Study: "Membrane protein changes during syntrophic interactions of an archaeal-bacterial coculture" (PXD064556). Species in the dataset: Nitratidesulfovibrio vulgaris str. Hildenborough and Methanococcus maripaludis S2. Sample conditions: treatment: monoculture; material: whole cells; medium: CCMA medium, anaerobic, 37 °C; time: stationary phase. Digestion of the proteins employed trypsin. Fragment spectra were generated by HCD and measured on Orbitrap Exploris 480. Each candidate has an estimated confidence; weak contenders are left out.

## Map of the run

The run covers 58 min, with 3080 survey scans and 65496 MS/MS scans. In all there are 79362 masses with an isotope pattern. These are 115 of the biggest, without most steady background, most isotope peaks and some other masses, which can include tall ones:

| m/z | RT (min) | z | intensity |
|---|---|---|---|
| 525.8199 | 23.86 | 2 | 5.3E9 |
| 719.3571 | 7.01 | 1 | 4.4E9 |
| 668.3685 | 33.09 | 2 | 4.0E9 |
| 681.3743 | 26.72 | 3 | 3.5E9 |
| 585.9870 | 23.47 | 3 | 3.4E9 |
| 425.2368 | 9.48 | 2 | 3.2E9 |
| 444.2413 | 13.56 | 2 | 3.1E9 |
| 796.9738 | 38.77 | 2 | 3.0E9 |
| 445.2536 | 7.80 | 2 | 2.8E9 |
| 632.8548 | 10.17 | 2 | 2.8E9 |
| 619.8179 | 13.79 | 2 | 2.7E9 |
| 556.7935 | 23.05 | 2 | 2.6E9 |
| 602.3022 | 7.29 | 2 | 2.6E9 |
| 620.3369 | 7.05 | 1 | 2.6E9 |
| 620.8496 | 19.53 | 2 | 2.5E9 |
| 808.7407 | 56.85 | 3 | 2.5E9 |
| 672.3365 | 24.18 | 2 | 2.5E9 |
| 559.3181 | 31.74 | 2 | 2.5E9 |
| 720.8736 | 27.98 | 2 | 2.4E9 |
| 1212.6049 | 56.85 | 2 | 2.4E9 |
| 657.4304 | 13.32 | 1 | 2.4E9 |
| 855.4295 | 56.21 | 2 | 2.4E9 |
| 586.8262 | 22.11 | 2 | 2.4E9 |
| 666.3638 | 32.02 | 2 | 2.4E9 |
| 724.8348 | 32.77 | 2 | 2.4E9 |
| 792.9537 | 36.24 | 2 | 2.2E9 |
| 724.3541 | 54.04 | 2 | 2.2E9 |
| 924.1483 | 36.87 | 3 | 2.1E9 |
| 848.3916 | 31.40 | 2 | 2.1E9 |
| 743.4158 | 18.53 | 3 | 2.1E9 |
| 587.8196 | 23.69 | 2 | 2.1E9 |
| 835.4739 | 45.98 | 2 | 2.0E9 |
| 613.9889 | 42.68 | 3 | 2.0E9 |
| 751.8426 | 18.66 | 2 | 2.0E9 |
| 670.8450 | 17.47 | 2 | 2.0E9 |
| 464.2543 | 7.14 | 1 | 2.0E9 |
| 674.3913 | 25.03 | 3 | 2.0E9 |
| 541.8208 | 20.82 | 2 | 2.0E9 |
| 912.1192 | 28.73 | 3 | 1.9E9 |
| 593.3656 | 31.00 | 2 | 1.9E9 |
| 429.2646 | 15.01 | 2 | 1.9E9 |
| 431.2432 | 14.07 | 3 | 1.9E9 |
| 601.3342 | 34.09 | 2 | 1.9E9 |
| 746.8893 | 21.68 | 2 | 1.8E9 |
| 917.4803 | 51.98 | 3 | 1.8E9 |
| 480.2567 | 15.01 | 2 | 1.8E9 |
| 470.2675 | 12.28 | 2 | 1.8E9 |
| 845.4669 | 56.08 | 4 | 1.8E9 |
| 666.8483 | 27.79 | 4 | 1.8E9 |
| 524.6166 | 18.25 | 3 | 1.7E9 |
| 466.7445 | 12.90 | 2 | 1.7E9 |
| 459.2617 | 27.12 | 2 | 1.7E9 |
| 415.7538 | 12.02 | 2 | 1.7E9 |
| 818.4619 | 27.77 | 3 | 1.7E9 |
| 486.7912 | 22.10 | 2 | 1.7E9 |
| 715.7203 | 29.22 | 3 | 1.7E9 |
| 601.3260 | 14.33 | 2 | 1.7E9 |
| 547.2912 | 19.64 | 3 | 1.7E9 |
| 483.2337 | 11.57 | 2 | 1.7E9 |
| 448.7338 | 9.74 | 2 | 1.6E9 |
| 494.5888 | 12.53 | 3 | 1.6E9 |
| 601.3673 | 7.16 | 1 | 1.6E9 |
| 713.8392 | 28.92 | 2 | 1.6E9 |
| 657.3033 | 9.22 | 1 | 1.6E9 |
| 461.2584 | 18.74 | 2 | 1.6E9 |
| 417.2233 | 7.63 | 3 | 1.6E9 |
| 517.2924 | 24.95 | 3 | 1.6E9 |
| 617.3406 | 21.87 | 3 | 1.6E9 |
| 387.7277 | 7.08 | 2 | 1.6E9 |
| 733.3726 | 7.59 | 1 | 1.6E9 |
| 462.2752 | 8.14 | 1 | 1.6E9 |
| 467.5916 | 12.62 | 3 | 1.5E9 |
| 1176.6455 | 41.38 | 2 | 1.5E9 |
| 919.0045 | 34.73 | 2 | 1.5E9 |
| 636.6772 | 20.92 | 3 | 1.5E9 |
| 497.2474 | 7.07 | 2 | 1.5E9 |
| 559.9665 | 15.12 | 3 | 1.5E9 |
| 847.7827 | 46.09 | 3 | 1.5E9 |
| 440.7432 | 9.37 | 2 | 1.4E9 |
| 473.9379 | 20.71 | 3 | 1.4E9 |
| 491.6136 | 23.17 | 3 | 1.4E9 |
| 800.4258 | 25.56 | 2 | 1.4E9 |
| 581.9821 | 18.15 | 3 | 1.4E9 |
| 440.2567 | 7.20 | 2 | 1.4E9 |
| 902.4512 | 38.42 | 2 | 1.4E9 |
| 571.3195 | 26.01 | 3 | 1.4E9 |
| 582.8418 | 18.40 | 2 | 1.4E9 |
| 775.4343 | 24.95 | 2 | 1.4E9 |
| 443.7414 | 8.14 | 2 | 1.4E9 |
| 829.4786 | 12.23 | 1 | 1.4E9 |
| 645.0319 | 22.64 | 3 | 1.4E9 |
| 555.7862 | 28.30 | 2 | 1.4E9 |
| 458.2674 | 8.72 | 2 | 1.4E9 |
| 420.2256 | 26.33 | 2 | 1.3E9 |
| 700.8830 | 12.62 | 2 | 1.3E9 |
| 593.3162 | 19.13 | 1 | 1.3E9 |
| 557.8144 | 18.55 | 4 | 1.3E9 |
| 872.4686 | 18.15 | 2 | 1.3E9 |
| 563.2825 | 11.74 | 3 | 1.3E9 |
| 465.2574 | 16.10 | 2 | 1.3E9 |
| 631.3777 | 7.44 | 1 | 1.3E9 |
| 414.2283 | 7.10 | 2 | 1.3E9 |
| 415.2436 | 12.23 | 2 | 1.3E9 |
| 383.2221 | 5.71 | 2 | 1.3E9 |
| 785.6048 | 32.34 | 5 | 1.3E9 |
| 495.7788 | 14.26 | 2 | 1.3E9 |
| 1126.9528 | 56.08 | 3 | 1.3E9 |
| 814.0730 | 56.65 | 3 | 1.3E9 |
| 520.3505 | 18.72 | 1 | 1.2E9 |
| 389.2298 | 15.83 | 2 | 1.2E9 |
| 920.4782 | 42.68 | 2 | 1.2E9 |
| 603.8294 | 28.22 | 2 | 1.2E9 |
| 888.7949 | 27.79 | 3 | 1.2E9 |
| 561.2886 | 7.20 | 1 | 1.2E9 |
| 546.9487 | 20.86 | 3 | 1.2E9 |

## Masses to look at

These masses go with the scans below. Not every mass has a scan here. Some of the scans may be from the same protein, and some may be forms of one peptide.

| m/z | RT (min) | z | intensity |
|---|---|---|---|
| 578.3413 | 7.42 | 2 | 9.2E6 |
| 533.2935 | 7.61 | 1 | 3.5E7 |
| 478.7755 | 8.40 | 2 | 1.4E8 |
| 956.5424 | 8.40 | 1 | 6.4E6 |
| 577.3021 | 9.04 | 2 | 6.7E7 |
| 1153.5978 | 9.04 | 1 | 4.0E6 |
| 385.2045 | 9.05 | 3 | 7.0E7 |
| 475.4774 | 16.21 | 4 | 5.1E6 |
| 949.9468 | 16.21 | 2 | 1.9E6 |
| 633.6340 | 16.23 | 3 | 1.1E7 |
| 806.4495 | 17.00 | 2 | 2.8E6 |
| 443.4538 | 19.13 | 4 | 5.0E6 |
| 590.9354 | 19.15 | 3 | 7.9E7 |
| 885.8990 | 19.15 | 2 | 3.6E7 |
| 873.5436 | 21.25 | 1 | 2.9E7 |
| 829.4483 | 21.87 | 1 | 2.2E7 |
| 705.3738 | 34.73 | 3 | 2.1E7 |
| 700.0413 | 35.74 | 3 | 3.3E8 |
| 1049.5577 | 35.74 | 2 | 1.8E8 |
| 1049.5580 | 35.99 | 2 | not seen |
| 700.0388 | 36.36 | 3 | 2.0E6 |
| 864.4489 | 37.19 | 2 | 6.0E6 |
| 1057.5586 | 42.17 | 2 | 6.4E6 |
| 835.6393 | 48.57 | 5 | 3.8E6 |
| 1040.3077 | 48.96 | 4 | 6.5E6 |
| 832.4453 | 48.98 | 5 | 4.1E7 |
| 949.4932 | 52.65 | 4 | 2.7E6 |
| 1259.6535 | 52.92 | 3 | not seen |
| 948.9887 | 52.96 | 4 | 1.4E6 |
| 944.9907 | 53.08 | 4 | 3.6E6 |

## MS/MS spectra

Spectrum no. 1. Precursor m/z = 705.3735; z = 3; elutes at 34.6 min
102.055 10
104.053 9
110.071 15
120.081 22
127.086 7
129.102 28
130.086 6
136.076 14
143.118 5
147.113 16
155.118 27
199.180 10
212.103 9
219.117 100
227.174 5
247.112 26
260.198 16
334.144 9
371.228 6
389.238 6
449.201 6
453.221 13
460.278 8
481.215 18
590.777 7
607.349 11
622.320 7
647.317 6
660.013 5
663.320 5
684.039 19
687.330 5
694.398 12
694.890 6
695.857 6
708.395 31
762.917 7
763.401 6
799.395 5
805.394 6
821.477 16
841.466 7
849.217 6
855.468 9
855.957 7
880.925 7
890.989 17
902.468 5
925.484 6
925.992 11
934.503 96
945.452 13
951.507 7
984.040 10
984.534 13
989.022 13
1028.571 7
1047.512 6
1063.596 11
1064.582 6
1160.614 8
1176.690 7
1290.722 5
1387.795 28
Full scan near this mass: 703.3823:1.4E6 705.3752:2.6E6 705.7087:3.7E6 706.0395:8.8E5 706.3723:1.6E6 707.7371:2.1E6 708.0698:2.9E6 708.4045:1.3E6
Assignments: {"y1+": 147.11, "y2+": 260.20, "y3+": 389.24, "y4+": 460.28, "y5+": 607.35, "y6+": 708.40, "y7+": 821.48, "y9+": 1063.60, "y10+": 1176.69, "y11+": 1290.72, "y12+": 1387.80, "y12++": 694.40, "y13++": 762.92, "y15++": 855.47, "y16++": 890.99, "y17++": 934.50, "y18++": 984.04, "b2+": 247.11, "b3+": 334.14, "b11++": 590.78, "b12++": 647.32, "y1-H2O+": 129.10, "y1-NH3+": 130.09, "y3-H2O+": 371.23, "y17-H2O++": 925.48, "y17-NH3++": 925.99, "b7-CH4SO+": 663.32, "a2+": 219.12, "p-CH4SO+++": 684.04, "int. LI-CO": 199.18, "int. PN": 212.10, "int. LI": 227.17, "int. TFAE": 449.20, "imm E": 102.06, "imm M": 104.05, "imm H": 110.07, "imm F": 120.08, "y18++ isotope": 984.53}
Proposed sequence: M[Oxidation]VSAANHPNIELITFAEIK [99%]
Source protein: H(2)/formate:CoB-CoM heterodisulfide,ferredoxin reductase subunit A (hdrA, Q6LWL2)

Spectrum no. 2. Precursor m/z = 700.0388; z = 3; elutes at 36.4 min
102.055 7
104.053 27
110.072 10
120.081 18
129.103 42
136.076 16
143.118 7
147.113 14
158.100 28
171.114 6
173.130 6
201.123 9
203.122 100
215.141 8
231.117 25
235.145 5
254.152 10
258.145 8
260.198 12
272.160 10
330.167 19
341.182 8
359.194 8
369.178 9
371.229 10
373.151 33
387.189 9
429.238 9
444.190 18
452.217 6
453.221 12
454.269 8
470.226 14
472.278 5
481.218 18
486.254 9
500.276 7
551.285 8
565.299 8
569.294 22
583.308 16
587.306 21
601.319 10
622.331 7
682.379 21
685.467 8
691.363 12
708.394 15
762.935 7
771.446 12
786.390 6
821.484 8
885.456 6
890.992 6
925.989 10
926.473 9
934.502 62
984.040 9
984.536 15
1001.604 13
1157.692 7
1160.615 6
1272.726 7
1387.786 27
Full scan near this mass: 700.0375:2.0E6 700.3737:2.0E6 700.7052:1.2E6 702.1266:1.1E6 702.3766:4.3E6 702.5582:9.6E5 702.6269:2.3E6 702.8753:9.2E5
Relative to scan 1, this peptide measures about 16.00 Da lighter. Shared peaks include scan 1's y1+, y2+, y6+, y7+, y12+, y16++, y17++ and y18++.
Assignments: {"y1+": 147.11, "y2+": 260.20, "y6+": 708.39, "y7+": 821.48, "y12+": 1387.79, "y16++": 890.99, "y17++": 934.50, "y18++": 984.04, "b2+": 231.12, "y1-H2O+": 129.10, "y3-H2O+": 371.23, "y6-NH3+": 691.36, "y11-H2O+": 1272.73, "y17-NH3++": 925.99, "a2+": 203.12, "int. IT": 215.14, "int. VSA": 258.15, "imm E": 102.06, "imm M": 104.05, "imm H": 110.07, "imm F": 120.08, "y18++ isotope": 984.54}
Proposed sequence: MVSAANHPNIELITFAEIK [99%]
Source protein: H(2)/formate:CoB-CoM heterodisulfide,ferredoxin reductase subunit A (hdrA, Q6LWL2)

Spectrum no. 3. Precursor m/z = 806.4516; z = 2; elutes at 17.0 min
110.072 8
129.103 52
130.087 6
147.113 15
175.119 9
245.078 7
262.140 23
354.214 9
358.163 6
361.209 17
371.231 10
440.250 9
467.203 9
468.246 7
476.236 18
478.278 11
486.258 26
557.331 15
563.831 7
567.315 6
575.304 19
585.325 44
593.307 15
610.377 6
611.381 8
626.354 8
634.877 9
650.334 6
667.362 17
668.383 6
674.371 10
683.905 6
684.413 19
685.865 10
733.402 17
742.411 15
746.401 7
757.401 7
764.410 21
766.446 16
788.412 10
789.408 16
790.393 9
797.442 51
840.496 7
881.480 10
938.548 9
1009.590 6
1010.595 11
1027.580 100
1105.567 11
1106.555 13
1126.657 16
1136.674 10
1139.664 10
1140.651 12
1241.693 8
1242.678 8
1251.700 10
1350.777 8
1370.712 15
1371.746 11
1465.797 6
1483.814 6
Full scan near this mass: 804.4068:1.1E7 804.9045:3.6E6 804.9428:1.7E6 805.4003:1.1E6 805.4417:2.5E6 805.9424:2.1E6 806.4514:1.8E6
Assignments: {"y1+": 147.11, "y2+": 262.14, "y3+": 361.21, "y4+": 476.24, "y5+": 575.30, "y6+": 674.37, "y9+": 1027.58, "y10+": 1126.66, "y10++": 563.83, "y11+": 1241.69, "y12+": 1370.71, "y12++": 685.87, "y13+": 1483.81, "y13++": 742.41, "b3+": 371.23, "b4+": 486.26, "b5+": 585.33, "b8+": 938.55, "b10+": 1136.67, "b11+": 1251.70, "b11++": 626.35, "b12+": 1350.78, "b13+": 1465.80, "b13++": 733.40, "y1-H2O+": 129.10, "y1-NH3+": 130.09, "b4-H2O+": 468.25, "b5-H2O+": 567.32, "a5+": 557.33, "p-H2O++": 797.44, "int. ED": 245.08, "int. PQK": 354.21, "int. LED": 358.16}
Proposed sequence: KLEDVPQKVVDVDK [99%]
Source protein: H(2)/formate:CoB-CoM heterodisulfide,ferredoxin reductase subunit A (hdrA, Q6LWL2)

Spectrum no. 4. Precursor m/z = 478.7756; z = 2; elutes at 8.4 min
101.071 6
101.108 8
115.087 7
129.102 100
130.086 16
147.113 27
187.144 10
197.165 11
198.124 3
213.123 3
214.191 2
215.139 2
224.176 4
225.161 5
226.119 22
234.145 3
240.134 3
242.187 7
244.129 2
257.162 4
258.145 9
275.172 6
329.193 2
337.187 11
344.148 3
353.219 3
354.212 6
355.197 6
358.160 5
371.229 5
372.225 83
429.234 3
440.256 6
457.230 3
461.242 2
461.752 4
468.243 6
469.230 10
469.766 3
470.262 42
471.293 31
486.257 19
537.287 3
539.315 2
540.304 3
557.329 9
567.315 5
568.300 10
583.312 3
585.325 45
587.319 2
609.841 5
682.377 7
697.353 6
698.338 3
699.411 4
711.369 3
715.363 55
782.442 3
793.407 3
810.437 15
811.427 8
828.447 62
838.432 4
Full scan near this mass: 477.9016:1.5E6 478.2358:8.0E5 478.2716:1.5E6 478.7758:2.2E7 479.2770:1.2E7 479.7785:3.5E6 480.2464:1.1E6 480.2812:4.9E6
Compared with scan 3, the neutral mass is about 655.35 Da lighter. Shared peaks include that scan's b3+, b4+, b5+ and y1+. Moved by the same mass: that scan's b13+ to 810.44 (b7+ here), y9+ to 372.23 (y3+ here), y10+ to 471.29 (y4+ here), y12+ to 715.36 (y6+ here), y13+ to 828.45 (y7+ here).
Assignments: {"y1+": 147.11, "y2+": 275.17, "y3+": 372.23, "y4+": 471.29, "y6+": 715.36, "y7+": 828.45, "b2+": 242.19, "b3+": 371.23, "b4+": 486.26, "b5+": 585.33, "b6+": 682.38, "b7+": 810.44, "y1-H2O+": 129.10, "y1-NH3+": 130.09, "y2-H2O+": 257.16, "y2-NH3+": 258.15, "y3-H2O+": 354.21, "y3-NH3+": 355.20, "y6-H2O+": 697.35, "y6-NH3+": 698.34, "y7-NH3+": 811.43, "b2-H2O+": 224.18, "b2-NH3+": 225.16, "b3-H2O+": 353.22, "b4-H2O+": 468.24, "b4-NH3+": 469.23, "b5-H2O+": 567.32, "b5-NH3+": 568.30, "b7-NH3+": 793.41, "a1+": 101.11, "a2+": 214.19, "a5+": 557.33, "a7+": 782.44, "p-H2O++": 469.77, "p-NH3++": 470.26, "int. PQ-CO": 198.12, "int. PQ": 226.12, "int. EDV": 344.15, "int. LED": 358.16, "int. LEDV": 457.23, "imm Q": 101.07}
Proposed sequence: KLEDVPQK [99%]
Source protein: H(2)/formate:CoB-CoM heterodisulfide,ferredoxin reductase subunit A (hdrA, Q6LWL2)

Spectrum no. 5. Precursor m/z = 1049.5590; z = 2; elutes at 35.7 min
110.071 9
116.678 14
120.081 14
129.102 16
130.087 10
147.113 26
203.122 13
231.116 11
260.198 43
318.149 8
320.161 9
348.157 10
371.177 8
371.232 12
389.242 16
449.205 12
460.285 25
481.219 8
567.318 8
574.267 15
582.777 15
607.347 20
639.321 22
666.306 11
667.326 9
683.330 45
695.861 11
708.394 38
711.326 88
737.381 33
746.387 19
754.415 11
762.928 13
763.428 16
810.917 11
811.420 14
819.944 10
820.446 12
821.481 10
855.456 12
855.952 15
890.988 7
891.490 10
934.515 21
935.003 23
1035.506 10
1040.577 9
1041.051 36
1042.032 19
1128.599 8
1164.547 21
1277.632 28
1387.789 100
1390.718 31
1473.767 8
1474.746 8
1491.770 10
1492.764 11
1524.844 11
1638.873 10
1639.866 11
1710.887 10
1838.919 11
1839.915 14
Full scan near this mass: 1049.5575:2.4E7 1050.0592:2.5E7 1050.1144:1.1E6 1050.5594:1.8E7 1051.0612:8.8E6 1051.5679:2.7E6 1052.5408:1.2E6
The same neutral mass as scan 2, in a different charge state. Recurring here: that scan's b2+, y1+, y2+, y6+, y7+, y12+ and y16++.
Assignments: {"y1+": 147.11, "y2+": 260.20, "y3+": 389.24, "y5+": 607.35, "y6+": 708.39, "y7+": 821.48, "y12+": 1387.79, "y13+": 1524.84, "y13++": 762.93, "y14+": 1638.87, "y14++": 819.94, "y16++": 890.99, "b2+": 231.12, "b3+": 318.15, "b6+": 574.27, "b7+": 711.33, "b10+": 1035.51, "b11+": 1164.55, "b11++": 582.78, "b12+": 1277.63, "b12++": 639.32, "b13+": 1390.72, "b13++": 695.86, "b14+": 1491.77, "b14++": 746.39, "b17+": 1838.92, "y1-H2O+": 129.10, "y1-NH3+": 130.09, "y3-H2O+": 371.23, "y13-NH3++": 754.42, "b4-H2O+": 371.18, "b14-H2O+": 1473.77, "b14-NH3+": 1474.75, "b14-H2O++": 737.38, "b15-H2O++": 810.92, "a2+": 203.12, "a7+": 683.33, "p-NH3++": 1041.05, "int. TFA": 320.16, "int. FAE": 348.16, "int. TFAE": 449.21, "int. PNIEL": 567.32, "imm H": 110.07, "imm F": 120.08, "y13++ isotope": 763.43, "b15-H2O++ isotope": 811.42, "y14++ isotope": 820.45, "y16++ isotope": 891.49, "b14+ isotope": 1492.76, "y14+ isotope": 1639.87, "b17+ isotope": 1839.92}
Proposed sequence: MVSAANHPNIELITFAEIK [99%]
Source protein: H(2)/formate:CoB-CoM heterodisulfide,ferredoxin reductase subunit A (hdrA, Q6LWL2)

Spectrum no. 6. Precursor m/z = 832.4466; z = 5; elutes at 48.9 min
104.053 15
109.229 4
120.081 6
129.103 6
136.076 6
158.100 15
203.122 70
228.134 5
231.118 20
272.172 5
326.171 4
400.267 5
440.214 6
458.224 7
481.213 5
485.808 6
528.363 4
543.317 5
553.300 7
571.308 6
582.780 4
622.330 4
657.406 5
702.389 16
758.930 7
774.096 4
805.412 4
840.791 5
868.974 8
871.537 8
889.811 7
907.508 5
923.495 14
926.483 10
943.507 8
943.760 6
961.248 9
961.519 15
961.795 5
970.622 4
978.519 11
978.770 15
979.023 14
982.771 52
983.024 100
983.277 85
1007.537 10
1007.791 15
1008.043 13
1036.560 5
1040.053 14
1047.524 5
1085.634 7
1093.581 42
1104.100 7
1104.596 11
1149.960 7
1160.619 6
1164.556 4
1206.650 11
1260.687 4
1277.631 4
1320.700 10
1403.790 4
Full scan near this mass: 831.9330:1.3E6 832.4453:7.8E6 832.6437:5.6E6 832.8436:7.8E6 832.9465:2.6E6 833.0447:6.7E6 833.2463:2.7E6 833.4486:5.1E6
Against scan 5, this peptide measures about 2060.09 Da heavier. Recurring here: that scan's b2+, b11+, b11++ and b12+.
Assignments: {"y2+": 272.17, "y3+": 400.27, "y4+": 528.36, "y5+": 657.41, "y7+": 871.54, "y8+": 970.62, "y8++": 485.81, "y9+": 1085.63, "y9++": 543.32, "y12++": 702.39, "y13++": 758.93, "y15++": 868.97, "y16++": 926.48, "y17++": 983.02, "y18++": 1040.05, "y19++": 1104.10, "y20+++": 774.10, "y22++": 1260.69, "y22+++": 840.79, "y23+++": 889.81, "y24+++": 923.50, "y30+++": 1149.96, "b2+": 231.12, "b11+": 1164.56, "b11++": 582.78, "b12+": 1277.63, "a2+": 203.12, "int. NI": 228.13, "imm M": 104.05, "imm F": 120.08, "imm Y": 136.08, "y19++ isotope": 1104.60}
Proposed sequence: MVSAANHPNIELITFAEIKNIDGYIGNFDVTLEKKPR [99%]
Source protein: H(2)/formate:CoB-CoM heterodisulfide,ferredoxin reductase subunit A (hdrA, Q6LWL2)

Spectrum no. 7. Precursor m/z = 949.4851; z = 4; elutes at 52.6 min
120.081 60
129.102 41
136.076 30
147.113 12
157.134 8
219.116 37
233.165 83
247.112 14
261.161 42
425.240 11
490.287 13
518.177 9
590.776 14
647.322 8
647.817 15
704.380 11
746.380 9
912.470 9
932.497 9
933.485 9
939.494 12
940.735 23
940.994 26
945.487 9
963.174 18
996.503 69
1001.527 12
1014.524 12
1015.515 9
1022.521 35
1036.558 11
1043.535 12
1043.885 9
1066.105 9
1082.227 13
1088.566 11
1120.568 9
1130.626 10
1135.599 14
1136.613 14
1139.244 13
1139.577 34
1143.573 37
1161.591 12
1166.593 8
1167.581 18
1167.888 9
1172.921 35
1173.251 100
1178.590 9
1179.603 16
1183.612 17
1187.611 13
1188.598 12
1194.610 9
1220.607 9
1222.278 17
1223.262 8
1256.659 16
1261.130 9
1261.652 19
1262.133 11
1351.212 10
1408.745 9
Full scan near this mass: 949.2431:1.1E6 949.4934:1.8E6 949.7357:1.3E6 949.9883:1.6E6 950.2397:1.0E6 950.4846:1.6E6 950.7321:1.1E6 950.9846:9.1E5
Assignments: {"y1+": 147.11, "y4+": 490.29, "y6+": 704.38, "y9+": 1022.52, "y10+": 1135.60, "y21++": 1194.61, "y33++++": 912.47, "b2+": 247.11, "b11++": 590.78, "b12++": 647.32, "y1-H2O+": 129.10, "a2+": 219.12, "imm F": 120.08, "imm Y": 136.08}
Proposed sequence: M[Oxidation]VSAANHPNIELITFAEIKN[Deamidated]IDGYIGNFDVTLEK as its M+1 isotope [60%]; or M[Oxidation]VSAANHPNIELITFAEIKNIDGYIGNFDVTLEK as its M+2 isotope [20%]
The extra dalton could be deamidation or an isotope peak.
Source protein: H(2)/formate:CoB-CoM heterodisulfide,ferredoxin reductase subunit A (hdrA, Q6LWL2), if the peptide is right

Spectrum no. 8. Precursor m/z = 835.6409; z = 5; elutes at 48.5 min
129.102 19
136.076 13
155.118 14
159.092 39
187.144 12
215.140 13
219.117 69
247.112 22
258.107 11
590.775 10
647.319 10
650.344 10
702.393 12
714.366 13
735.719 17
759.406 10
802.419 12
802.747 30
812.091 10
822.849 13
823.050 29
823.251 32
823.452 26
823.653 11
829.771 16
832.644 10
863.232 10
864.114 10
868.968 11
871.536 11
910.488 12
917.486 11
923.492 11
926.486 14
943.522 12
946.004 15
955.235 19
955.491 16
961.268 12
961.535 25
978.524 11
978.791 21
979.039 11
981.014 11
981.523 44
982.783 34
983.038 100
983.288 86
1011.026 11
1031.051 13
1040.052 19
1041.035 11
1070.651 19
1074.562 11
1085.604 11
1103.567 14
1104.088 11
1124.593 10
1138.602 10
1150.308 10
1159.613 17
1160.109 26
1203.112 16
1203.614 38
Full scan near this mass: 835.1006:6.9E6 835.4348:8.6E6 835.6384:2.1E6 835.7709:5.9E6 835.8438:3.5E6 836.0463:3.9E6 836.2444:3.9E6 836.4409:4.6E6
Compared with scan 6, the neutral mass is about 15.97 Da heavier. Recurring here: scan 6's y7+, y12++, y15++, y16++, y17++, y18++, y19++ and y24+++. Shifted by that mass, divided by the ion's charge: scan 6's b11++ to 590.78.
Assignments: {"y7+": 871.54, "y12++": 702.39, "y15++": 868.97, "y16++": 926.49, "y17++": 983.04, "y18++": 1040.05, "y19++": 1104.09, "y24+++": 923.49, "b2+": 247.11, "b11++": 590.78, "b12++": 647.32, "y16-H2O++": 917.49, "y18-H2O++": 1031.05, "a2+": 219.12, "imm Y": 136.08}
Proposed sequence: M[Oxidation]VSAANHPNIELITFAEIKNIDGYIGNFDVTLEKKPR [90%]
Source protein: H(2)/formate:CoB-CoM heterodisulfide,ferredoxin reductase subunit A (hdrA, Q6LWL2)

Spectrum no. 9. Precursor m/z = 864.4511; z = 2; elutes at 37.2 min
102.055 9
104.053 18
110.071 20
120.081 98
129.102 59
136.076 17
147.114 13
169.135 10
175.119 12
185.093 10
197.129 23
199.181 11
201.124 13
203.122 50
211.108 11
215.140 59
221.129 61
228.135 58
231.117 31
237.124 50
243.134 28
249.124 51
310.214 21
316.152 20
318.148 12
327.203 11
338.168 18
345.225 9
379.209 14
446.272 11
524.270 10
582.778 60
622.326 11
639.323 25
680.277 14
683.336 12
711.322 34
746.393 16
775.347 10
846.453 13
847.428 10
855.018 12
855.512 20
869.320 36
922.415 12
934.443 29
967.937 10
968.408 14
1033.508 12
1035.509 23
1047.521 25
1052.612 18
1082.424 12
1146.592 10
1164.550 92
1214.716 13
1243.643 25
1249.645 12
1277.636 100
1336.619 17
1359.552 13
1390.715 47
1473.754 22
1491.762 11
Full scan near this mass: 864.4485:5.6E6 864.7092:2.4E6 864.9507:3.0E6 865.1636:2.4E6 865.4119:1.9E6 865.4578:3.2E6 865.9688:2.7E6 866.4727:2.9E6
Compared with scan 5, the neutral mass is about 370.22 Da lighter. Shared peaks include scan 5's b10+, b11+, b11++, b12+, b12++, b13+, b14+ and b14++. Moved by the same mass: that scan's y5+ to 237.12 (y2+ here).
Assignments: {"y2+": 237.12, "y3+": 338.17, "b2+": 231.12, "b3+": 318.15, "b7+": 711.32, "b9+": 922.42, "b10+": 1035.51, "b11+": 1164.55, "b11++": 582.78, "b12+": 1277.64, "b12++": 639.32, "b13+": 1390.72, "b14+": 1491.76, "b14++": 746.39, "b14-H2O+": 1473.75, "a2+": 203.12, "a7+": 683.34, "a12+": 1249.65, "int. IT-H2O": 197.13, "int. IT": 215.14, "int. TF-CO": 221.13, "int. NI": 228.14, "int. IE": 243.13, "int. TF": 249.12, "imm E": 102.06, "imm M": 104.05, "imm H": 110.07, "imm F": 120.08}
Proposed sequence: MVSAANHPNIELITFA [99%]
Source protein: H(2)/formate:CoB-CoM heterodisulfide,ferredoxin reductase subunit A (hdrA, Q6LWL2)

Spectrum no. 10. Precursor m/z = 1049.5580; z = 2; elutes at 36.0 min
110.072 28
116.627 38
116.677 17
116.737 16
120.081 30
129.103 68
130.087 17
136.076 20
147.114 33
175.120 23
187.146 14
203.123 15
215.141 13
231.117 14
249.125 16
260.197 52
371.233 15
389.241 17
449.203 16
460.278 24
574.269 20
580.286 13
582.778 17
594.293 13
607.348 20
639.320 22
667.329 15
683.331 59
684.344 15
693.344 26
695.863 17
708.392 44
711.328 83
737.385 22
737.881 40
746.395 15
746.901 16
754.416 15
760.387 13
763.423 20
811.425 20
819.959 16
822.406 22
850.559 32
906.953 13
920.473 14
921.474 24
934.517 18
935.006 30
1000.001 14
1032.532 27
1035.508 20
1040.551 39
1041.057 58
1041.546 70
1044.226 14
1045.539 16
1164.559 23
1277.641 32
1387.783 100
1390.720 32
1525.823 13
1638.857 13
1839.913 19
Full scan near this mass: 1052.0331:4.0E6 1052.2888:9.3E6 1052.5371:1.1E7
The same precursor as scan 5 and at about the same time. Shared peaks include that scan's b14++, y1+, y2+, y3+, y5+, y6+, y12+ and y14++.
Assignments: {"y1+": 147.11, "y2+": 260.20, "y3+": 389.24, "y4+": 460.28, "y5+": 607.35, "y6+": 708.39, "y12+": 1387.78, "y14++": 819.96, "b2+": 231.12, "b6+": 574.27, "b7+": 711.33, "b10+": 1035.51, "b11+": 1164.56, "b11++": 582.78, "b12+": 1277.64, "b12++": 639.32, "b13+": 1390.72, "b13++": 695.86, "b14++": 746.40, "b15+": 1638.86, "y1-H2O+": 129.10, "y1-NH3+": 130.09, "y3-H2O+": 371.23, "y13-NH3++": 754.42, "y14-NH3++": 811.43, "b14-H2O++": 737.39, "b14-NH3++": 737.88, "a2+": 203.12, "a7+": 683.33, "p-H2O++": 1040.55, "p-NH3++": 1041.06, "int. IT-CO": 187.15, "int. IT": 215.14, "int. TF": 249.13, "int. TFAE": 449.20, "imm H": 110.07, "imm F": 120.08, "b14++ isotope": 746.90}
Proposed sequence: MVSAANHPNIELITFAEIK [99%]
Source protein: H(2)/formate:CoB-CoM heterodisulfide,ferredoxin reductase subunit A (hdrA, Q6LWL2)

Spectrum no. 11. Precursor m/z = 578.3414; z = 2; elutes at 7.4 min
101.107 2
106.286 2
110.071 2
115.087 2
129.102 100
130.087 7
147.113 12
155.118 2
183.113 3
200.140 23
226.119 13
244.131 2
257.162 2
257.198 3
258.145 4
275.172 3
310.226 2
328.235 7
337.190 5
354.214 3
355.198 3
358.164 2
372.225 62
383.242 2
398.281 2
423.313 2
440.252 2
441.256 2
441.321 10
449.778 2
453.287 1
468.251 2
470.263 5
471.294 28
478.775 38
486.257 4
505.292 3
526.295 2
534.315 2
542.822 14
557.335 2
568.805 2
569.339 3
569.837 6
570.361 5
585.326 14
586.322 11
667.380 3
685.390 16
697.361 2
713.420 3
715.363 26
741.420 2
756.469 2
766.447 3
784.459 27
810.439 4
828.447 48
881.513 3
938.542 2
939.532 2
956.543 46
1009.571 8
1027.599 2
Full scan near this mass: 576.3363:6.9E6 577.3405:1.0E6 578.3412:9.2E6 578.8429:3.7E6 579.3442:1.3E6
Relative to scan 4, the neutral mass is about 199.13 Da heavier. Recurring here: scan 4's y1+, y2+, y3+, y4+, y6+ and y7+. Moved by the same mass: scan 4's b2+ to 441.32 (b4+ here), b3+ to 570.36 (b5+ here), b4+ to 685.39 (b6+ here), b5+ to 784.46 (b7+ here), b6+ to 881.51 (b8+ here).
Assignments: {"y1+": 147.11, "y2+": 275.17, "y3+": 372.23, "y4+": 471.29, "y5+": 586.32, "y6+": 715.36, "y7+": 828.45, "y8+": 956.54, "y8++": 478.78, "y9++": 542.82, "b2+": 200.14, "b3+": 328.24, "b4+": 441.32, "b5+": 570.36, "b6+": 685.39, "b7+": 784.46, "b8+": 881.51, "b8++": 441.26, "b9+": 1009.57, "b9++": 505.29, "y1-H2O+": 129.10, "y1-NH3+": 130.09, "y2-H2O+": 257.16, "y2-NH3+": 258.15, "y3-H2O+": 354.21, "y3-NH3+": 355.20, "y7-H2O+": 810.44, "y8-NH3++": 470.26, "y9-NH3++": 534.32, "b2-NH3+": 183.11, "b3-H2O+": 310.23, "b4-H2O+": 423.31, "b6-H2O+": 667.38, "b7-H2O+": 766.45, "p-H2O++": 569.34, "int. PQ": 226.12, "int. KK": 257.20, "int. LED": 358.16, "int. KLED": 486.26, "imm K": 101.11}
Proposed sequence: AKKLEDVPQK [99%]
Source protein: H(2)/formate:CoB-CoM heterodisulfide,ferredoxin reductase subunit A (hdrA, Q6LWL2)

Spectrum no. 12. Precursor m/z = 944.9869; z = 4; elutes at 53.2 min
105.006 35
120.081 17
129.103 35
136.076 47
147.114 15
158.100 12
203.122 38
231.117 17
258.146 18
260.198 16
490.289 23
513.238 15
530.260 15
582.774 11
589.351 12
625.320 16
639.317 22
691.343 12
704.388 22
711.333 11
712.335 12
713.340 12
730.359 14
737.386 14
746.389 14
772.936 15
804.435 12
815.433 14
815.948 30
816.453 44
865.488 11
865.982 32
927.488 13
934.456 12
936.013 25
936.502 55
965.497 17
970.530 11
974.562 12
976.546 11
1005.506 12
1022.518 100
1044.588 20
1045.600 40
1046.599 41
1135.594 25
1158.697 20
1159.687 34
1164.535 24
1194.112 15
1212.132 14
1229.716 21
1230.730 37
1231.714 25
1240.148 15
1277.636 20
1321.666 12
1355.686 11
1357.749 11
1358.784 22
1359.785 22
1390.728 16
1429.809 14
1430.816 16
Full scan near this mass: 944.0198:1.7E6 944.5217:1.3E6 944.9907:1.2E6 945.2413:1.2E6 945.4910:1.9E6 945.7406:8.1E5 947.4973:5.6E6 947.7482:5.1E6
Compared with scan 6, this peptide measures about 381.28 Da lighter. Recurring here: that scan's b2+, b11+, b11++ and b12+. Shifted by that mass: scan 6's y8+ to 589.35 (y5+ here).
Assignments: {"y1+": 147.11, "y4+": 490.29, "y5+": 589.35, "y6+": 704.39, "y8+": 965.50, "y9+": 1022.52, "y10+": 1135.59, "y12+": 1355.69, "y21++": 1194.11, "b2+": 231.12, "b7+": 711.33, "b11+": 1164.54, "b11++": 582.77, "b12+": 1277.64, "b12++": 639.32, "b13+": 1390.73, "b14++": 746.39, "b23++": 1240.15, "b24++": 1321.67, "y1-H2O+": 129.10, "y2-H2O+": 258.15, "y9-NH3+": 1005.51, "b14-H2O++": 737.39, "a2+": 203.12, "imm F": 120.08, "imm Y": 136.08}
Proposed sequence: MVSAANHPNIELITFAEIKNIDGYIGNFDVTLEK [90%]
Source protein: H(2)/formate:CoB-CoM heterodisulfide,ferredoxin reductase subunit A (hdrA, Q6LWL2)

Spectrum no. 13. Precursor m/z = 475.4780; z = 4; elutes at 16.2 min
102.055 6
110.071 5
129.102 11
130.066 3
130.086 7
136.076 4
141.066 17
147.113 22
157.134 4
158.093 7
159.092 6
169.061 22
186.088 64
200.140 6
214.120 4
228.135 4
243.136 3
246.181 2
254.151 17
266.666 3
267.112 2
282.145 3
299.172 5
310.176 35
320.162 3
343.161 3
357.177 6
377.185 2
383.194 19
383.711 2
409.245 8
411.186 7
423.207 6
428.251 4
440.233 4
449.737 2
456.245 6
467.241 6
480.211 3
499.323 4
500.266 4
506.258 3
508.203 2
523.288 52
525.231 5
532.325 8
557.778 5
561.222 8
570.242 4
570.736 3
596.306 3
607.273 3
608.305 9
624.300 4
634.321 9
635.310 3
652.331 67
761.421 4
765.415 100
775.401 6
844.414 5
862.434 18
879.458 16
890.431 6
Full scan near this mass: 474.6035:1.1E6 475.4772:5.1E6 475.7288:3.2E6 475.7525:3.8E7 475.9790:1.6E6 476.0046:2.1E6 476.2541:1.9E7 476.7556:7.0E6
Assignments: {"y1+": 147.11, "y5+": 532.33, "y5++": 266.67, "y7+++": 254.15, "b2+": 267.11, "b10++": 570.24, "y1-H2O+": 129.10, "y1-NH3+": 130.09, "a1+": 102.06, "imm H": 110.07}
Proposed sequence: EHDAFVHMGDVEGATRK [90%]
Source protein: H(2)/formate:CoB-CoM heterodisulfide,ferredoxin reductase subunit A (hdrA, Q6LWL2)

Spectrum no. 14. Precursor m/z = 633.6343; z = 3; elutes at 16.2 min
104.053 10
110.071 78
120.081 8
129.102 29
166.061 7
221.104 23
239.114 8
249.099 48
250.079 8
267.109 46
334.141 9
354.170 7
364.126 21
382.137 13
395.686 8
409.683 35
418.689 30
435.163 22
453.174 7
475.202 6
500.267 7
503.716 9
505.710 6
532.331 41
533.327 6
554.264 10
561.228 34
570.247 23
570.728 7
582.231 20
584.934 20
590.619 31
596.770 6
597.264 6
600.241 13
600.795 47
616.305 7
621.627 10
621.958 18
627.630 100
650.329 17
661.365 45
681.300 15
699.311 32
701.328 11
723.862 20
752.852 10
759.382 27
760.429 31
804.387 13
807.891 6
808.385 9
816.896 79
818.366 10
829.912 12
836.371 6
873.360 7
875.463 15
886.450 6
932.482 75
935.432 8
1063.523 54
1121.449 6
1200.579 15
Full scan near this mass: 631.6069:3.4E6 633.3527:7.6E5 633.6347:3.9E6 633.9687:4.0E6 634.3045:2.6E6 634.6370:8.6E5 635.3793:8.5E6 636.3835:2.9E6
Assignments: {"y6+": 661.37, "y7+": 760.43, "y8+": 875.46, "y9+": 932.48, "y10+": 1063.52, "y11+": 1200.58, "y11++": 600.80, "y12++": 650.33, "y13++": 723.86, "y14++": 759.38, "y15++": 816.90, "y16+++": 590.62, "b2+": 267.11, "b3+": 382.14, "b4+": 453.17, "b5+": 600.24, "b6+": 699.31, "b7+": 836.37, "b7++": 418.69, "y1-H2O+": 129.10, "y15-H2O++": 807.89, "y15-NH3++": 808.39, "b2-H2O+": 249.10, "b3-H2O+": 364.13, "b4-H2O+": 435.16, "b5-H2O+": 582.23, "b6-H2O+": 681.30, "b7-H2O+": 818.37, "b7-H2O++": 409.68, "b8-H2O++": 475.20, "b9-H2O++": 503.72, "b10-H2O+": 1121.45, "b10-H2O++": 561.23, "a2+": 239.11, "p-H2O+++": 627.63, "int. DAF": 334.14, "imm M": 104.05, "imm H": 110.07, "imm F": 120.08}
Proposed sequence: EHDAFVHMGDVEGATRK [99%]
Source protein: H(2)/formate:CoB-CoM heterodisulfide,ferredoxin reductase subunit A (hdrA, Q6LWL2)

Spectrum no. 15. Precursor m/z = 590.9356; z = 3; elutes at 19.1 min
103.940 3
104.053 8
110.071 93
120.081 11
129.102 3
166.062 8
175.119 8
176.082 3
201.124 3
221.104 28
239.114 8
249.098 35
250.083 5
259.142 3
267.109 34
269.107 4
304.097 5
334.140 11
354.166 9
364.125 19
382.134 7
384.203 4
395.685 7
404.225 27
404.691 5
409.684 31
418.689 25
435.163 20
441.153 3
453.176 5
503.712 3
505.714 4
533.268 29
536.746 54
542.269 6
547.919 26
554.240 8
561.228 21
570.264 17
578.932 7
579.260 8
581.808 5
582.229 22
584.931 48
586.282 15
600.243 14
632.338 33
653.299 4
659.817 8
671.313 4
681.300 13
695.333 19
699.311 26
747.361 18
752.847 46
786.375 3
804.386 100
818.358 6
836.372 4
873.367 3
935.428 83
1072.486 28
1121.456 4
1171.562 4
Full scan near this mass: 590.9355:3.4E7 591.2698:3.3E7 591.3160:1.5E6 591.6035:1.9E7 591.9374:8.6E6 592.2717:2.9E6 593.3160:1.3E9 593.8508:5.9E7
Against scan 14, this peptide measures about 128.10 Da lighter. The peaks in common include scan 14's b2+, b3+, b4+, b5+, b6+, b7+ and b7++. Shifted by that mass: that scan's y6+ to 533.27 (y5+ here), y7+ to 632.34 (y6+ here), y8+ to 747.36 (y7+ here), y9+ to 804.39 (y8+ here), y10+ to 935.43 (y9+ here).
Assignments: {"y1+": 175.12, "y4+": 404.23, "y5+": 533.27, "y6+": 632.34, "y7+": 747.36, "y8+": 804.39, "y9+": 935.43, "y10+": 1072.49, "y10++": 536.75, "y11+": 1171.56, "y11++": 586.28, "y12++": 659.82, "y13++": 695.33, "y14++": 752.85, "y15+++": 547.92, "b2+": 267.11, "b3+": 382.13, "b4+": 453.18, "b5+": 600.24, "b6+": 699.31, "b7+": 836.37, "b7++": 418.69, "y2-NH3+": 259.14, "y8-H2O+": 786.38, "b2-H2O+": 249.10, "b3-H2O+": 364.13, "b4-H2O+": 435.16, "b5-H2O+": 582.23, "b6-H2O+": 681.30, "b7-H2O+": 818.36, "b7-H2O++": 409.68, "b9-H2O++": 503.71, "b10-H2O+": 1121.46, "b10-H2O++": 561.23, "a2+": 239.11, "a6+": 671.31, "p-H2O+++": 584.93, "int. HM": 269.11, "int. MGD": 304.10, "int. DAF": 334.14, "int. FVH": 384.20, "int. HMGD": 441.15, "imm M": 104.05, "imm H": 110.07, "imm F": 120.08}
Proposed sequence: EHDAFVHMGDVEGATR [99%]
Source protein: H(2)/formate:CoB-CoM heterodisulfide,ferredoxin reductase subunit A (hdrA, Q6LWL2)

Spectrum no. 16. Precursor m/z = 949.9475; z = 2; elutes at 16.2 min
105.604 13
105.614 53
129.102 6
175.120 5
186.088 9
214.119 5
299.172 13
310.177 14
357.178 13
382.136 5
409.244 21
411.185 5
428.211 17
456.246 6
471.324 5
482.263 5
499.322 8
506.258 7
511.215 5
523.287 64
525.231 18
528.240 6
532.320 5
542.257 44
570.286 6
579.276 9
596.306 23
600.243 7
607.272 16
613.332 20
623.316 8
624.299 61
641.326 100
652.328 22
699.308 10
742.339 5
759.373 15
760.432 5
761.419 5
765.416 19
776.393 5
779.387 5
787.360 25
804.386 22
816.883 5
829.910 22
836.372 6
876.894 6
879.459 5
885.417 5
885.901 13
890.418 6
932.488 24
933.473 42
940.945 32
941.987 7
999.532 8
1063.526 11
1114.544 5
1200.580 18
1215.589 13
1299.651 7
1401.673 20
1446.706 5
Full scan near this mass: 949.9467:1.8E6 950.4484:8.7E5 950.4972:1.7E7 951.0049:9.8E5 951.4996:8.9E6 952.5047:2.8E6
The same neutral mass as scan 14, at another charge and at about the same time. Recurring here: scan 14's b6+, b7+, y7+, y9+, y10+, y11+, y14++ and y15++.
Assignments: {"y5+": 532.32, "y7+": 760.43, "y9+": 932.49, "y10+": 1063.53, "y11+": 1200.58, "y12+": 1299.65, "y13+": 1446.71, "y14++": 759.37, "y15++": 816.88, "y16++": 885.42, "b3+": 382.14, "b5+": 600.24, "b6+": 699.31, "b7+": 836.37, "b16++": 876.89, "y1-H2O+": 129.10, "y12-H2O++": 641.33, "p-H2O++": 940.95, "int. VEGA": 357.18}
Proposed sequence: EHDAFVHMGDVEGATRK [99%]
Source protein: H(2)/formate:CoB-CoM heterodisulfide,ferredoxin reductase subunit A (hdrA, Q6LWL2)
Likely co-fragmented peptide: KLTGVWTDTHSEELKR (2+, m/z 950.50): y1+ 175.12, b5+ 499.32, y6+ 761.42, y9+ 1114.54, y11+ 1401.67

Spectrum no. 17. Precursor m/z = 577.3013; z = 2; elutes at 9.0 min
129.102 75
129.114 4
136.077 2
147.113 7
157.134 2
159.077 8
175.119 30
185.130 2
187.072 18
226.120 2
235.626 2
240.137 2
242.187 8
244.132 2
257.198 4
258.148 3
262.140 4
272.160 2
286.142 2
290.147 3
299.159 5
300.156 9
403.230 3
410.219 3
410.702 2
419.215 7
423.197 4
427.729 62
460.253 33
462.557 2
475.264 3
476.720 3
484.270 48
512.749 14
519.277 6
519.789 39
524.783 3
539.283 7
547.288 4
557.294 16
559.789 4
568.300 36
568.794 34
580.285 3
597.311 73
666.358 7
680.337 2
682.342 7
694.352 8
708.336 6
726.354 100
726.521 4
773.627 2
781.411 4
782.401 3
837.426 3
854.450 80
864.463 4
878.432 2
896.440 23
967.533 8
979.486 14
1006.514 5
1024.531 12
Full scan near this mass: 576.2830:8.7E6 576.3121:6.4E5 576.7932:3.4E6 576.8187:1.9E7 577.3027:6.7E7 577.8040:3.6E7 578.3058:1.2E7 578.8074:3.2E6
Assignments: {"y1+": 175.12, "y2+": 290.15, "y3+": 403.23, "y4+": 460.25, "y5+": 597.31, "y5++": 299.16, "y6+": 726.35, "y7+": 854.45, "y7++": 427.73, "y8+": 967.53, "y8++": 484.27, "y9++": 519.79, "b2+": 187.07, "b3+": 300.16, "b5+": 557.29, "b6+": 694.35, "b8+": 864.46, "b9+": 979.49, "y5-NH3+": 580.29, "y7-NH3+": 837.43, "y7-NH3++": 419.22, "y8-H2O++": 475.26, "b5-H2O+": 539.28, "a2+": 159.08, "a3+": 272.16, "a6+": 666.36, "p-H2O++": 568.30, "p-NH3++": 568.79, "int. AI-CO": 157.13, "int. AI": 185.13, "int. IK": 242.19, "int. GLD": 286.14, "int. HGLD": 423.20, "imm R": 129.11}
Proposed sequence: DAIKEHGLDR [99%]
Source protein: H(2)/formate:CoB-CoM heterodisulfide,ferredoxin reductase subunit A (hdrA, Q6LWL2)
Likely co-fragmented peptide: KKDVYSGLDK (2+, m/z 576.82): y1+ 147.11, b2+ 257.20, y2+ 262.14, y5+ 519.28, y6+ 682.34, y7+ 781.41, y8+ 896.44, y9+ 1024.53

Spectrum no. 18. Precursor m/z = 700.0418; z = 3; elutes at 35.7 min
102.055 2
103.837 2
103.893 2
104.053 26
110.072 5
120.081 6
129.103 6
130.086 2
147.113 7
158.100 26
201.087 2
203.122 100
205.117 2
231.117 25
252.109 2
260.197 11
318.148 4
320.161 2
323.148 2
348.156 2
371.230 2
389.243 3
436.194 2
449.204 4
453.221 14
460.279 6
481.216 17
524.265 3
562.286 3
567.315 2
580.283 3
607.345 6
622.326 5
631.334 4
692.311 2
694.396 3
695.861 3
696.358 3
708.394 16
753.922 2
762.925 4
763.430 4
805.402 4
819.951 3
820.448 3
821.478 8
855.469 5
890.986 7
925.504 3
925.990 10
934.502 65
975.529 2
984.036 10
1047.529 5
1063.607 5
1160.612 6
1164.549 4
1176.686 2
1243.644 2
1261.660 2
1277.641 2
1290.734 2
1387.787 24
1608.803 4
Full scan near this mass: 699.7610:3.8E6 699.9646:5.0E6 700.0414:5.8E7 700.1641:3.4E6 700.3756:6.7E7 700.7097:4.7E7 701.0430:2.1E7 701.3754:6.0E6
Same neutral mass as scan 5, at another charge and at about the same time. Recurring here: scan 5's y3+, y5+, y6+, y7+, y12+, y13++, y14++ and y16++.
Assignments: {"y1+": 147.11, "y2+": 260.20, "y3+": 389.24, "y4+": 460.28, "y5+": 607.35, "y6+": 708.39, "y7+": 821.48, "y9+": 1063.61, "y10+": 1176.69, "y11+": 1290.73, "y12+": 1387.79, "y12++": 694.40, "y13++": 762.93, "y14++": 819.95, "y15++": 855.47, "y16++": 890.99, "y17++": 934.50, "y18++": 984.04, "b2+": 231.12, "b3+": 318.15, "b11+": 1164.55, "b12+": 1277.64, "b13++": 695.86, "y1-H2O+": 129.10, "y1-NH3+": 130.09, "y3-H2O+": 371.23, "y13-H2O++": 753.92, "y17-H2O++": 925.50, "y17-NH3++": 925.99, "y18-NH3++": 975.53, "a2+": 203.12, "int. AE": 201.09, "int. NH": 252.11, "int. TFA": 320.16, "int. ANH": 323.15, "int. FAE": 348.16, "int. TFAE": 449.20, "int. PNIEL": 567.32, "imm E": 102.06, "imm M": 104.05, "imm H": 110.07, "imm F": 120.08, "b13++ isotope": 696.36, "y13++ isotope": 763.43, "y14++ isotope": 820.45}
Proposed sequence: MVSAANHPNIELITFAEIK [99%]
Source protein: H(2)/formate:CoB-CoM heterodisulfide,ferredoxin reductase subunit A (hdrA, Q6LWL2)

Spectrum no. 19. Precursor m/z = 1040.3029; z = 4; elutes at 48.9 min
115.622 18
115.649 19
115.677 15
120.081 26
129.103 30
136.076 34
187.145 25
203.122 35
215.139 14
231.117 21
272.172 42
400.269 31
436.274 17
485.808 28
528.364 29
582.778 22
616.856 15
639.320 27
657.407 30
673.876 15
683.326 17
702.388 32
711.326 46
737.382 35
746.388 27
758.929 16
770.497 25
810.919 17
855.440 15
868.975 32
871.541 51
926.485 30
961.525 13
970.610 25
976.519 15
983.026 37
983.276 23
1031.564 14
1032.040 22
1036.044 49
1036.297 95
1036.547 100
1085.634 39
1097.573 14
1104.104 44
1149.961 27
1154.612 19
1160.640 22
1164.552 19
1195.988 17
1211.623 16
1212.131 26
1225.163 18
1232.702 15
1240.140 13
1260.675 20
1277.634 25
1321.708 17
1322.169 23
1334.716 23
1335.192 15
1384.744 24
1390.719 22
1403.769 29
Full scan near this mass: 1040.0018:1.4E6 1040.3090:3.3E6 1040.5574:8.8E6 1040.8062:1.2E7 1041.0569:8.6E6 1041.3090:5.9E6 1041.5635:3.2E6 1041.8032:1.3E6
The same neutral mass as scan 6, in a different charge state and at about the same time. The peaks in common include that scan's y12++, y13++, y15++, y16++, y17++, y19++, y22++ and y30+++.
Assignments: {"y2+": 272.17, "y3+": 400.27, "y4+": 528.36, "y5+": 657.41, "y6+": 770.50, "y7+": 871.54, "y7++": 436.27, "y8+": 970.61, "y8++": 485.81, "y9+": 1085.63, "y10+": 1232.70, "y10++": 616.86, "y11++": 673.88, "y12+": 1403.77, "y12++": 702.39, "y13++": 758.93, "y15++": 868.98, "y16++": 926.49, "y17++": 983.03, "y19++": 1104.10, "y20++": 1160.64, "y21++": 1225.16, "y22++": 1260.68, "y24++": 1384.74, "y30+++": 1149.96, "b2+": 231.12, "b7+": 711.33, "b11+": 1164.55, "b11++": 582.78, "b12+": 1277.63, "b12++": 639.32, "b13+": 1390.72, "b14++": 746.39, "b16++": 855.44, "b20++": 1097.57, "b22++": 1211.62, "b23++": 1240.14, "b14-H2O++": 737.38, "b15-H2O++": 810.92, "b19-NH3++": 1032.04, "a2+": 203.12, "p-NH3++++": 1036.04, "int. IT-CO": 187.15, "int. IT": 215.14, "imm F": 120.08, "imm Y": 136.08, "p-NH3++++ isotope": 1036.30, "p-NH3++++ 2nd isotope": 1036.55, "b22++ isotope": 1212.13}
Proposed sequence: MVSAANHPNIELITFAEIKNIDGYIGNFDVTLEKKPR [99%]
Source protein: H(2)/formate:CoB-CoM heterodisulfide,ferredoxin reductase subunit A (hdrA, Q6LWL2)

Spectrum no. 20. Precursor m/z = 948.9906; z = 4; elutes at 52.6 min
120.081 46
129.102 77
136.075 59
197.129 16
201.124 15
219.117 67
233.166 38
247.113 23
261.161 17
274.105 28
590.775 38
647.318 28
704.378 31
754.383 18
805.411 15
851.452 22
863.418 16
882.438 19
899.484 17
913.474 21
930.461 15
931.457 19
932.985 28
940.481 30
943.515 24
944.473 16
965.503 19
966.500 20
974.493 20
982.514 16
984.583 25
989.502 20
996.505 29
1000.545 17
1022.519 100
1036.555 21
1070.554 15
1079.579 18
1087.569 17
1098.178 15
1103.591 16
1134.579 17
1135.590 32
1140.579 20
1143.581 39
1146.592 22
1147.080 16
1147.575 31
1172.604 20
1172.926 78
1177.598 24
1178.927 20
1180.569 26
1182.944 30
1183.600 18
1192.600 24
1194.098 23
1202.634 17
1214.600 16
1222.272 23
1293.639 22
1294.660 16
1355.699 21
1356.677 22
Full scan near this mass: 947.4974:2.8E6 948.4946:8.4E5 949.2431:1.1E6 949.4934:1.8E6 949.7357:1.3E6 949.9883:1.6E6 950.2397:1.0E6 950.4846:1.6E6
Relative to scan 12, this peptide measures about 16.01 Da heavier. The peaks in common include that scan's y6+, y8+, y9+, y10+, y12+ and y21++. Moved by the same mass, divided by the ion's charge: scan 12's b11++ to 590.78, b12+ to 1293.64, b12++ to 647.32, b14++ to 754.38.
Assignments: {"y6+": 704.38, "y7+": 851.45, "y8+": 965.50, "y9+": 1022.52, "y10+": 1135.59, "y12+": 1355.70, "y16++": 913.47, "y20++": 1143.58, "y21++": 1194.10, "y32+++": 1182.94, "b2+": 247.11, "b11++": 590.78, "b12+": 1293.64, "b12++": 647.32, "b14++": 754.38, "y1-H2O+": 129.10, "y20-H2O++": 1134.58, "a2+": 219.12, "p-CH4SO++++": 932.99, "p-H2O++++": 944.47, "imm F": 120.08, "imm Y": 136.08, "y8+ isotope": 966.50}
Proposed sequence: M[Oxidation]VSAANHPNIELITFAEIKNIDGYIGNFDVTLEK [90%]
Source protein: H(2)/formate:CoB-CoM heterodisulfide,ferredoxin reductase subunit A (hdrA, Q6LWL2)

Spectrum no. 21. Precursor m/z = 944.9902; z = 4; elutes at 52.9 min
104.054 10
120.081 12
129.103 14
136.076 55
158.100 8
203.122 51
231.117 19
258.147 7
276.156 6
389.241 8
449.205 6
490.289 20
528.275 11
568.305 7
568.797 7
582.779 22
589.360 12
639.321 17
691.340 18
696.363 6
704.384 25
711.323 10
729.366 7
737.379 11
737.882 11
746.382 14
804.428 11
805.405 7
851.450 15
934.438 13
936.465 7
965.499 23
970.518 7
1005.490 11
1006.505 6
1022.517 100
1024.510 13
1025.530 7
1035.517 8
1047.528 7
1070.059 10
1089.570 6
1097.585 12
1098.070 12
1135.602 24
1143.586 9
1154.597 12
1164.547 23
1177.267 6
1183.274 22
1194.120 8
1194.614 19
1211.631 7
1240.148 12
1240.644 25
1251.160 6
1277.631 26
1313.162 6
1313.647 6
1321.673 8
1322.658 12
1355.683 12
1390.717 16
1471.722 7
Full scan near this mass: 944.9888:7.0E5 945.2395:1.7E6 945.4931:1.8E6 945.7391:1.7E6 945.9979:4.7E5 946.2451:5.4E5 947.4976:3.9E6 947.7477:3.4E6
The same precursor as scan 12 and at about the same time. The peaks in common include that scan's y4+, y5+, y6+, y8+, y9+, y10+, y12+ and y21++.
Assignments: {"y2+": 276.16, "y3+": 389.24, "y4+": 490.29, "y5+": 589.36, "y6+": 704.38, "y7+": 851.45, "y8+": 965.50, "y9+": 1022.52, "y10+": 1135.60, "y10++": 568.31, "y12+": 1355.68, "y19++": 1070.06, "y20++": 1143.59, "y21++": 1194.12, "b2+": 231.12, "b7+": 711.32, "b10+": 1035.52, "b11+": 1164.55, "b11++": 582.78, "b12+": 1277.63, "b12++": 639.32, "b13+": 1390.72, "b14++": 746.38, "b20++": 1097.59, "b22++": 1211.63, "b23++": 1240.15, "b24++": 1321.67, "y1-H2O+": 129.10, "y2-H2O+": 258.15, "y9-NH3+": 1005.49, "y18-H2O++": 1025.53, "b14-H2O++": 737.38, "b14-NH3++": 737.88, "b24-NH3++": 1313.16, "a2+": 203.12, "int. TFAE": 449.21, "imm M": 104.05, "imm F": 120.08, "imm Y": 136.08, "y21++ isotope": 1194.61, "b23++ isotope": 1240.64}
Proposed sequence: MVSAANHPNIELITFAEIKNIDGYIGNFDVTLEK [99%]
Source protein: H(2)/formate:CoB-CoM heterodisulfide,ferredoxin reductase subunit A (hdrA, Q6LWL2)

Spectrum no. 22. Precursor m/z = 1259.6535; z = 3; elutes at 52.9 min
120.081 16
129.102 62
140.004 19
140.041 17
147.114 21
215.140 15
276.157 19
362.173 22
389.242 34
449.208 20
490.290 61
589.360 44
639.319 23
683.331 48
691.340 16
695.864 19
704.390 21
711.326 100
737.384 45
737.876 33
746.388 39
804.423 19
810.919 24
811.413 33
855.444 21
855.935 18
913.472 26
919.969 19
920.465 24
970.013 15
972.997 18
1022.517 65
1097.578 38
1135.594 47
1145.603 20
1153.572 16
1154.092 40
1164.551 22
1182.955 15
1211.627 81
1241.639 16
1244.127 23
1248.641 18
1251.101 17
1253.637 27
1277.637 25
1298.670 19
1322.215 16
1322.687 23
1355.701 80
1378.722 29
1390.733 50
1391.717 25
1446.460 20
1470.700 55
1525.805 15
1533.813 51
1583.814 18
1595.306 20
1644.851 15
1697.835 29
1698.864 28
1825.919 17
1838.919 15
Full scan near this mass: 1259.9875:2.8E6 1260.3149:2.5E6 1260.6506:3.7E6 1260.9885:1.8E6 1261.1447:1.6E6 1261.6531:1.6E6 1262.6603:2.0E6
Same neutral mass as scan 21, at another charge and at about the same time. The peaks in common include scan 21's y2+, y3+, y4+, y5+, y6+, y9+, y10+ and y12+.
Assignments: {"y1+": 147.11, "y2+": 276.16, "y3+": 389.24, "y4+": 490.29, "y5+": 589.36, "y6+": 704.39, "y9+": 1022.52, "y10+": 1135.59, "y11+": 1298.67, "y12+": 1355.70, "y13+": 1470.70, "y14+": 1583.81, "y15+": 1697.84, "y16+": 1825.92, "y16++": 913.47, "y17++": 970.01, "y27++": 1533.81, "y32+++": 1182.96, "b7+": 711.33, "b11+": 1164.55, "b12+": 1277.64, "b12++": 639.32, "b13+": 1390.73, "b13++": 695.86, "b14++": 746.39, "b16++": 855.44, "b17+": 1838.92, "b17++": 919.97, "b20++": 1097.58, "b22++": 1211.63, "y1-H2O+": 129.10, "y22-H2O++": 1241.64, "b14-H2O++": 737.38, "b14-NH3++": 737.88, "b15-H2O++": 810.92, "b15-NH3++": 811.41, "b21-NH3++": 1145.60, "a7+": 683.33, "p-H2O+++": 1253.64, "int. IT": 215.14, "int. FDV": 362.17, "int. TFAE": 449.21, "imm F": 120.08, "b17++ isotope": 920.47}
Proposed sequence: MVSAANHPNIELITFAEIKNIDGYIGNFDVTLEK [99%]
Source protein: H(2)/formate:CoB-CoM heterodisulfide,ferredoxin reductase subunit A (hdrA, Q6LWL2)

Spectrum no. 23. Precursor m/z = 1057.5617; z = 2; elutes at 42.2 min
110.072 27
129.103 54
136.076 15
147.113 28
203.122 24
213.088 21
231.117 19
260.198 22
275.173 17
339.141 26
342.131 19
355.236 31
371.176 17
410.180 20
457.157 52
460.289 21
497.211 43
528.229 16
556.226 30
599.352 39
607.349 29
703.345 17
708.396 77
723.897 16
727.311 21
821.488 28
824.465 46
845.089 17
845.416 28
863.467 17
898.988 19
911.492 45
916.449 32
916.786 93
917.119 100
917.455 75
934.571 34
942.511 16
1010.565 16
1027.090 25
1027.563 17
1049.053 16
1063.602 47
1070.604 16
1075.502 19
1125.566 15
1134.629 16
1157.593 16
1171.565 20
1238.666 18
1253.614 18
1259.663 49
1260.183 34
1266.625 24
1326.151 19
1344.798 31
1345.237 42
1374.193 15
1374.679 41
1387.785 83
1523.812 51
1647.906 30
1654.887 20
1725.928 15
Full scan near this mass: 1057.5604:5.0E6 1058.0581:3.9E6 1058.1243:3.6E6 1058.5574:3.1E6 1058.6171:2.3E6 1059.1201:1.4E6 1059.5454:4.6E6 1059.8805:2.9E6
Same neutral mass as scan 1, at another charge, but 8 min later. A modification may sit on another residue here, which would move the fragments between the two sites. Recurring here: scan 1's y1+, y2+, y5+, y6+, y7+, y9+ and y12+.
Assignments: {"y1+": 147.11, "y2+": 260.20, "y5+": 607.35, "y6+": 708.40, "y7+": 821.49, "y8+": 934.57, "y9+": 1063.60, "y12+": 1387.79, "y14+": 1654.89, "y15+": 1725.93, "y15++": 863.47, "y16++": 898.99, "y17++": 942.51, "b2+": 231.12, "b7+": 727.31, "y1-H2O+": 129.10, "y13-NH3+": 1523.81, "b4-H2O+": 371.18, "a2+": 203.12, "p-NH3++": 1049.05, "int. ANH[Oxidation]": 339.14, "int. AANH[Oxidation]": 410.18, "imm H": 110.07}
Proposed sequence: MVSAANH[Oxidation]PNIELITFAEIK [99%]
Source protein: H(2)/formate:CoB-CoM heterodisulfide,ferredoxin reductase subunit A (hdrA, Q6LWL2)

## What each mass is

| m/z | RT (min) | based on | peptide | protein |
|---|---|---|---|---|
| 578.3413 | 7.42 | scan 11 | AKKLEDVPQK | hdrA |
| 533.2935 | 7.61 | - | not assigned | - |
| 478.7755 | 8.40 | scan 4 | KLEDVPQK | hdrA |
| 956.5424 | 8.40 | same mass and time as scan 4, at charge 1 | KLEDVPQK | hdrA |
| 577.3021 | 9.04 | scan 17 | DAIKEHGLDR | hdrA |
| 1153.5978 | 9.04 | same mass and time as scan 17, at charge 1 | DAIKEHGLDR | hdrA |
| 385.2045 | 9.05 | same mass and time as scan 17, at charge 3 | DAIKEHGLDR | hdrA |
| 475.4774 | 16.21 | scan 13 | EHDAFVHMGDVEGATRK | hdrA |
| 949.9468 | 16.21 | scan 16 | EHDAFVHMGDVEGATRK | hdrA |
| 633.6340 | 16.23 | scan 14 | EHDAFVHMGDVEGATRK | hdrA |
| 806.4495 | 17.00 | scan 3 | KLEDVPQKVVDVDK | hdrA |
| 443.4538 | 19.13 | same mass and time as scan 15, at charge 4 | EHDAFVHMGDVEGATR | hdrA |
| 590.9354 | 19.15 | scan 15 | EHDAFVHMGDVEGATR | hdrA |
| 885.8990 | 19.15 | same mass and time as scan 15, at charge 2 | EHDAFVHMGDVEGATR | hdrA |
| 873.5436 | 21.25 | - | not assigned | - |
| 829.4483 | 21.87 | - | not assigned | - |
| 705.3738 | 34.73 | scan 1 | M[Oxidation]VSAANHPNIELITFAEIK | hdrA |
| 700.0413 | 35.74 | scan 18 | MVSAANHPNIELITFAEIK | hdrA |
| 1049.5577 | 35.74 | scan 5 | MVSAANHPNIELITFAEIK | hdrA |
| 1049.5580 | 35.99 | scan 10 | MVSAANHPNIELITFAEIK | hdrA |
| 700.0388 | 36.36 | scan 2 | MVSAANHPNIELITFAEIK | hdrA |
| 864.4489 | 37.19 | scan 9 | MVSAANHPNIELITFA | hdrA |
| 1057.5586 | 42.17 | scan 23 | MVSAANH[Oxidation]PNIELITFAEIK | hdrA |
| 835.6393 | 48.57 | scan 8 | M[Oxidation]VSAANHPNIELITFAEIKNIDGYIGNFDVTLEKKPR | hdrA |
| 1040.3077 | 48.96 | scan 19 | MVSAANHPNIELITFAEIKNIDGYIGNFDVTLEKKPR | hdrA |
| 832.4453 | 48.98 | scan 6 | MVSAANHPNIELITFAEIKNIDGYIGNFDVTLEKKPR | hdrA |
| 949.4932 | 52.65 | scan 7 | M[Oxidation]VSAANHPNIELITFAEIKN[Deamidated]IDGYIGNFDVTLEK as its M+1 isotope (uncertain) | hdrA, if the peptide is right |
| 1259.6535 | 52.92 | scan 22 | MVSAANHPNIELITFAEIKNIDGYIGNFDVTLEK | hdrA |
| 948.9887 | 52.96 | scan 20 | M[Oxidation]VSAANHPNIELITFAEIKNIDGYIGNFDVTLEK | hdrA |
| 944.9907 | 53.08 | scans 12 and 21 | MVSAANHPNIELITFAEIKNIDGYIGNFDVTLEK | hdrA |

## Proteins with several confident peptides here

- Scans 1, 2, 3, 4, 5, 6, 8, 9, 10, 11, 12, 13, 14, 15, 16, 17, 18, 19, 20, 21, 22 and 23: 10 peptides of H(2)/formate:CoB-CoM heterodisulfide,ferredoxin reductase subunit A (hdrA, Q6LWL2). These scans cover residues 56-65, 101-117, 129-144 and 203-239 of its 658 residues. Scan 7 may belong here too.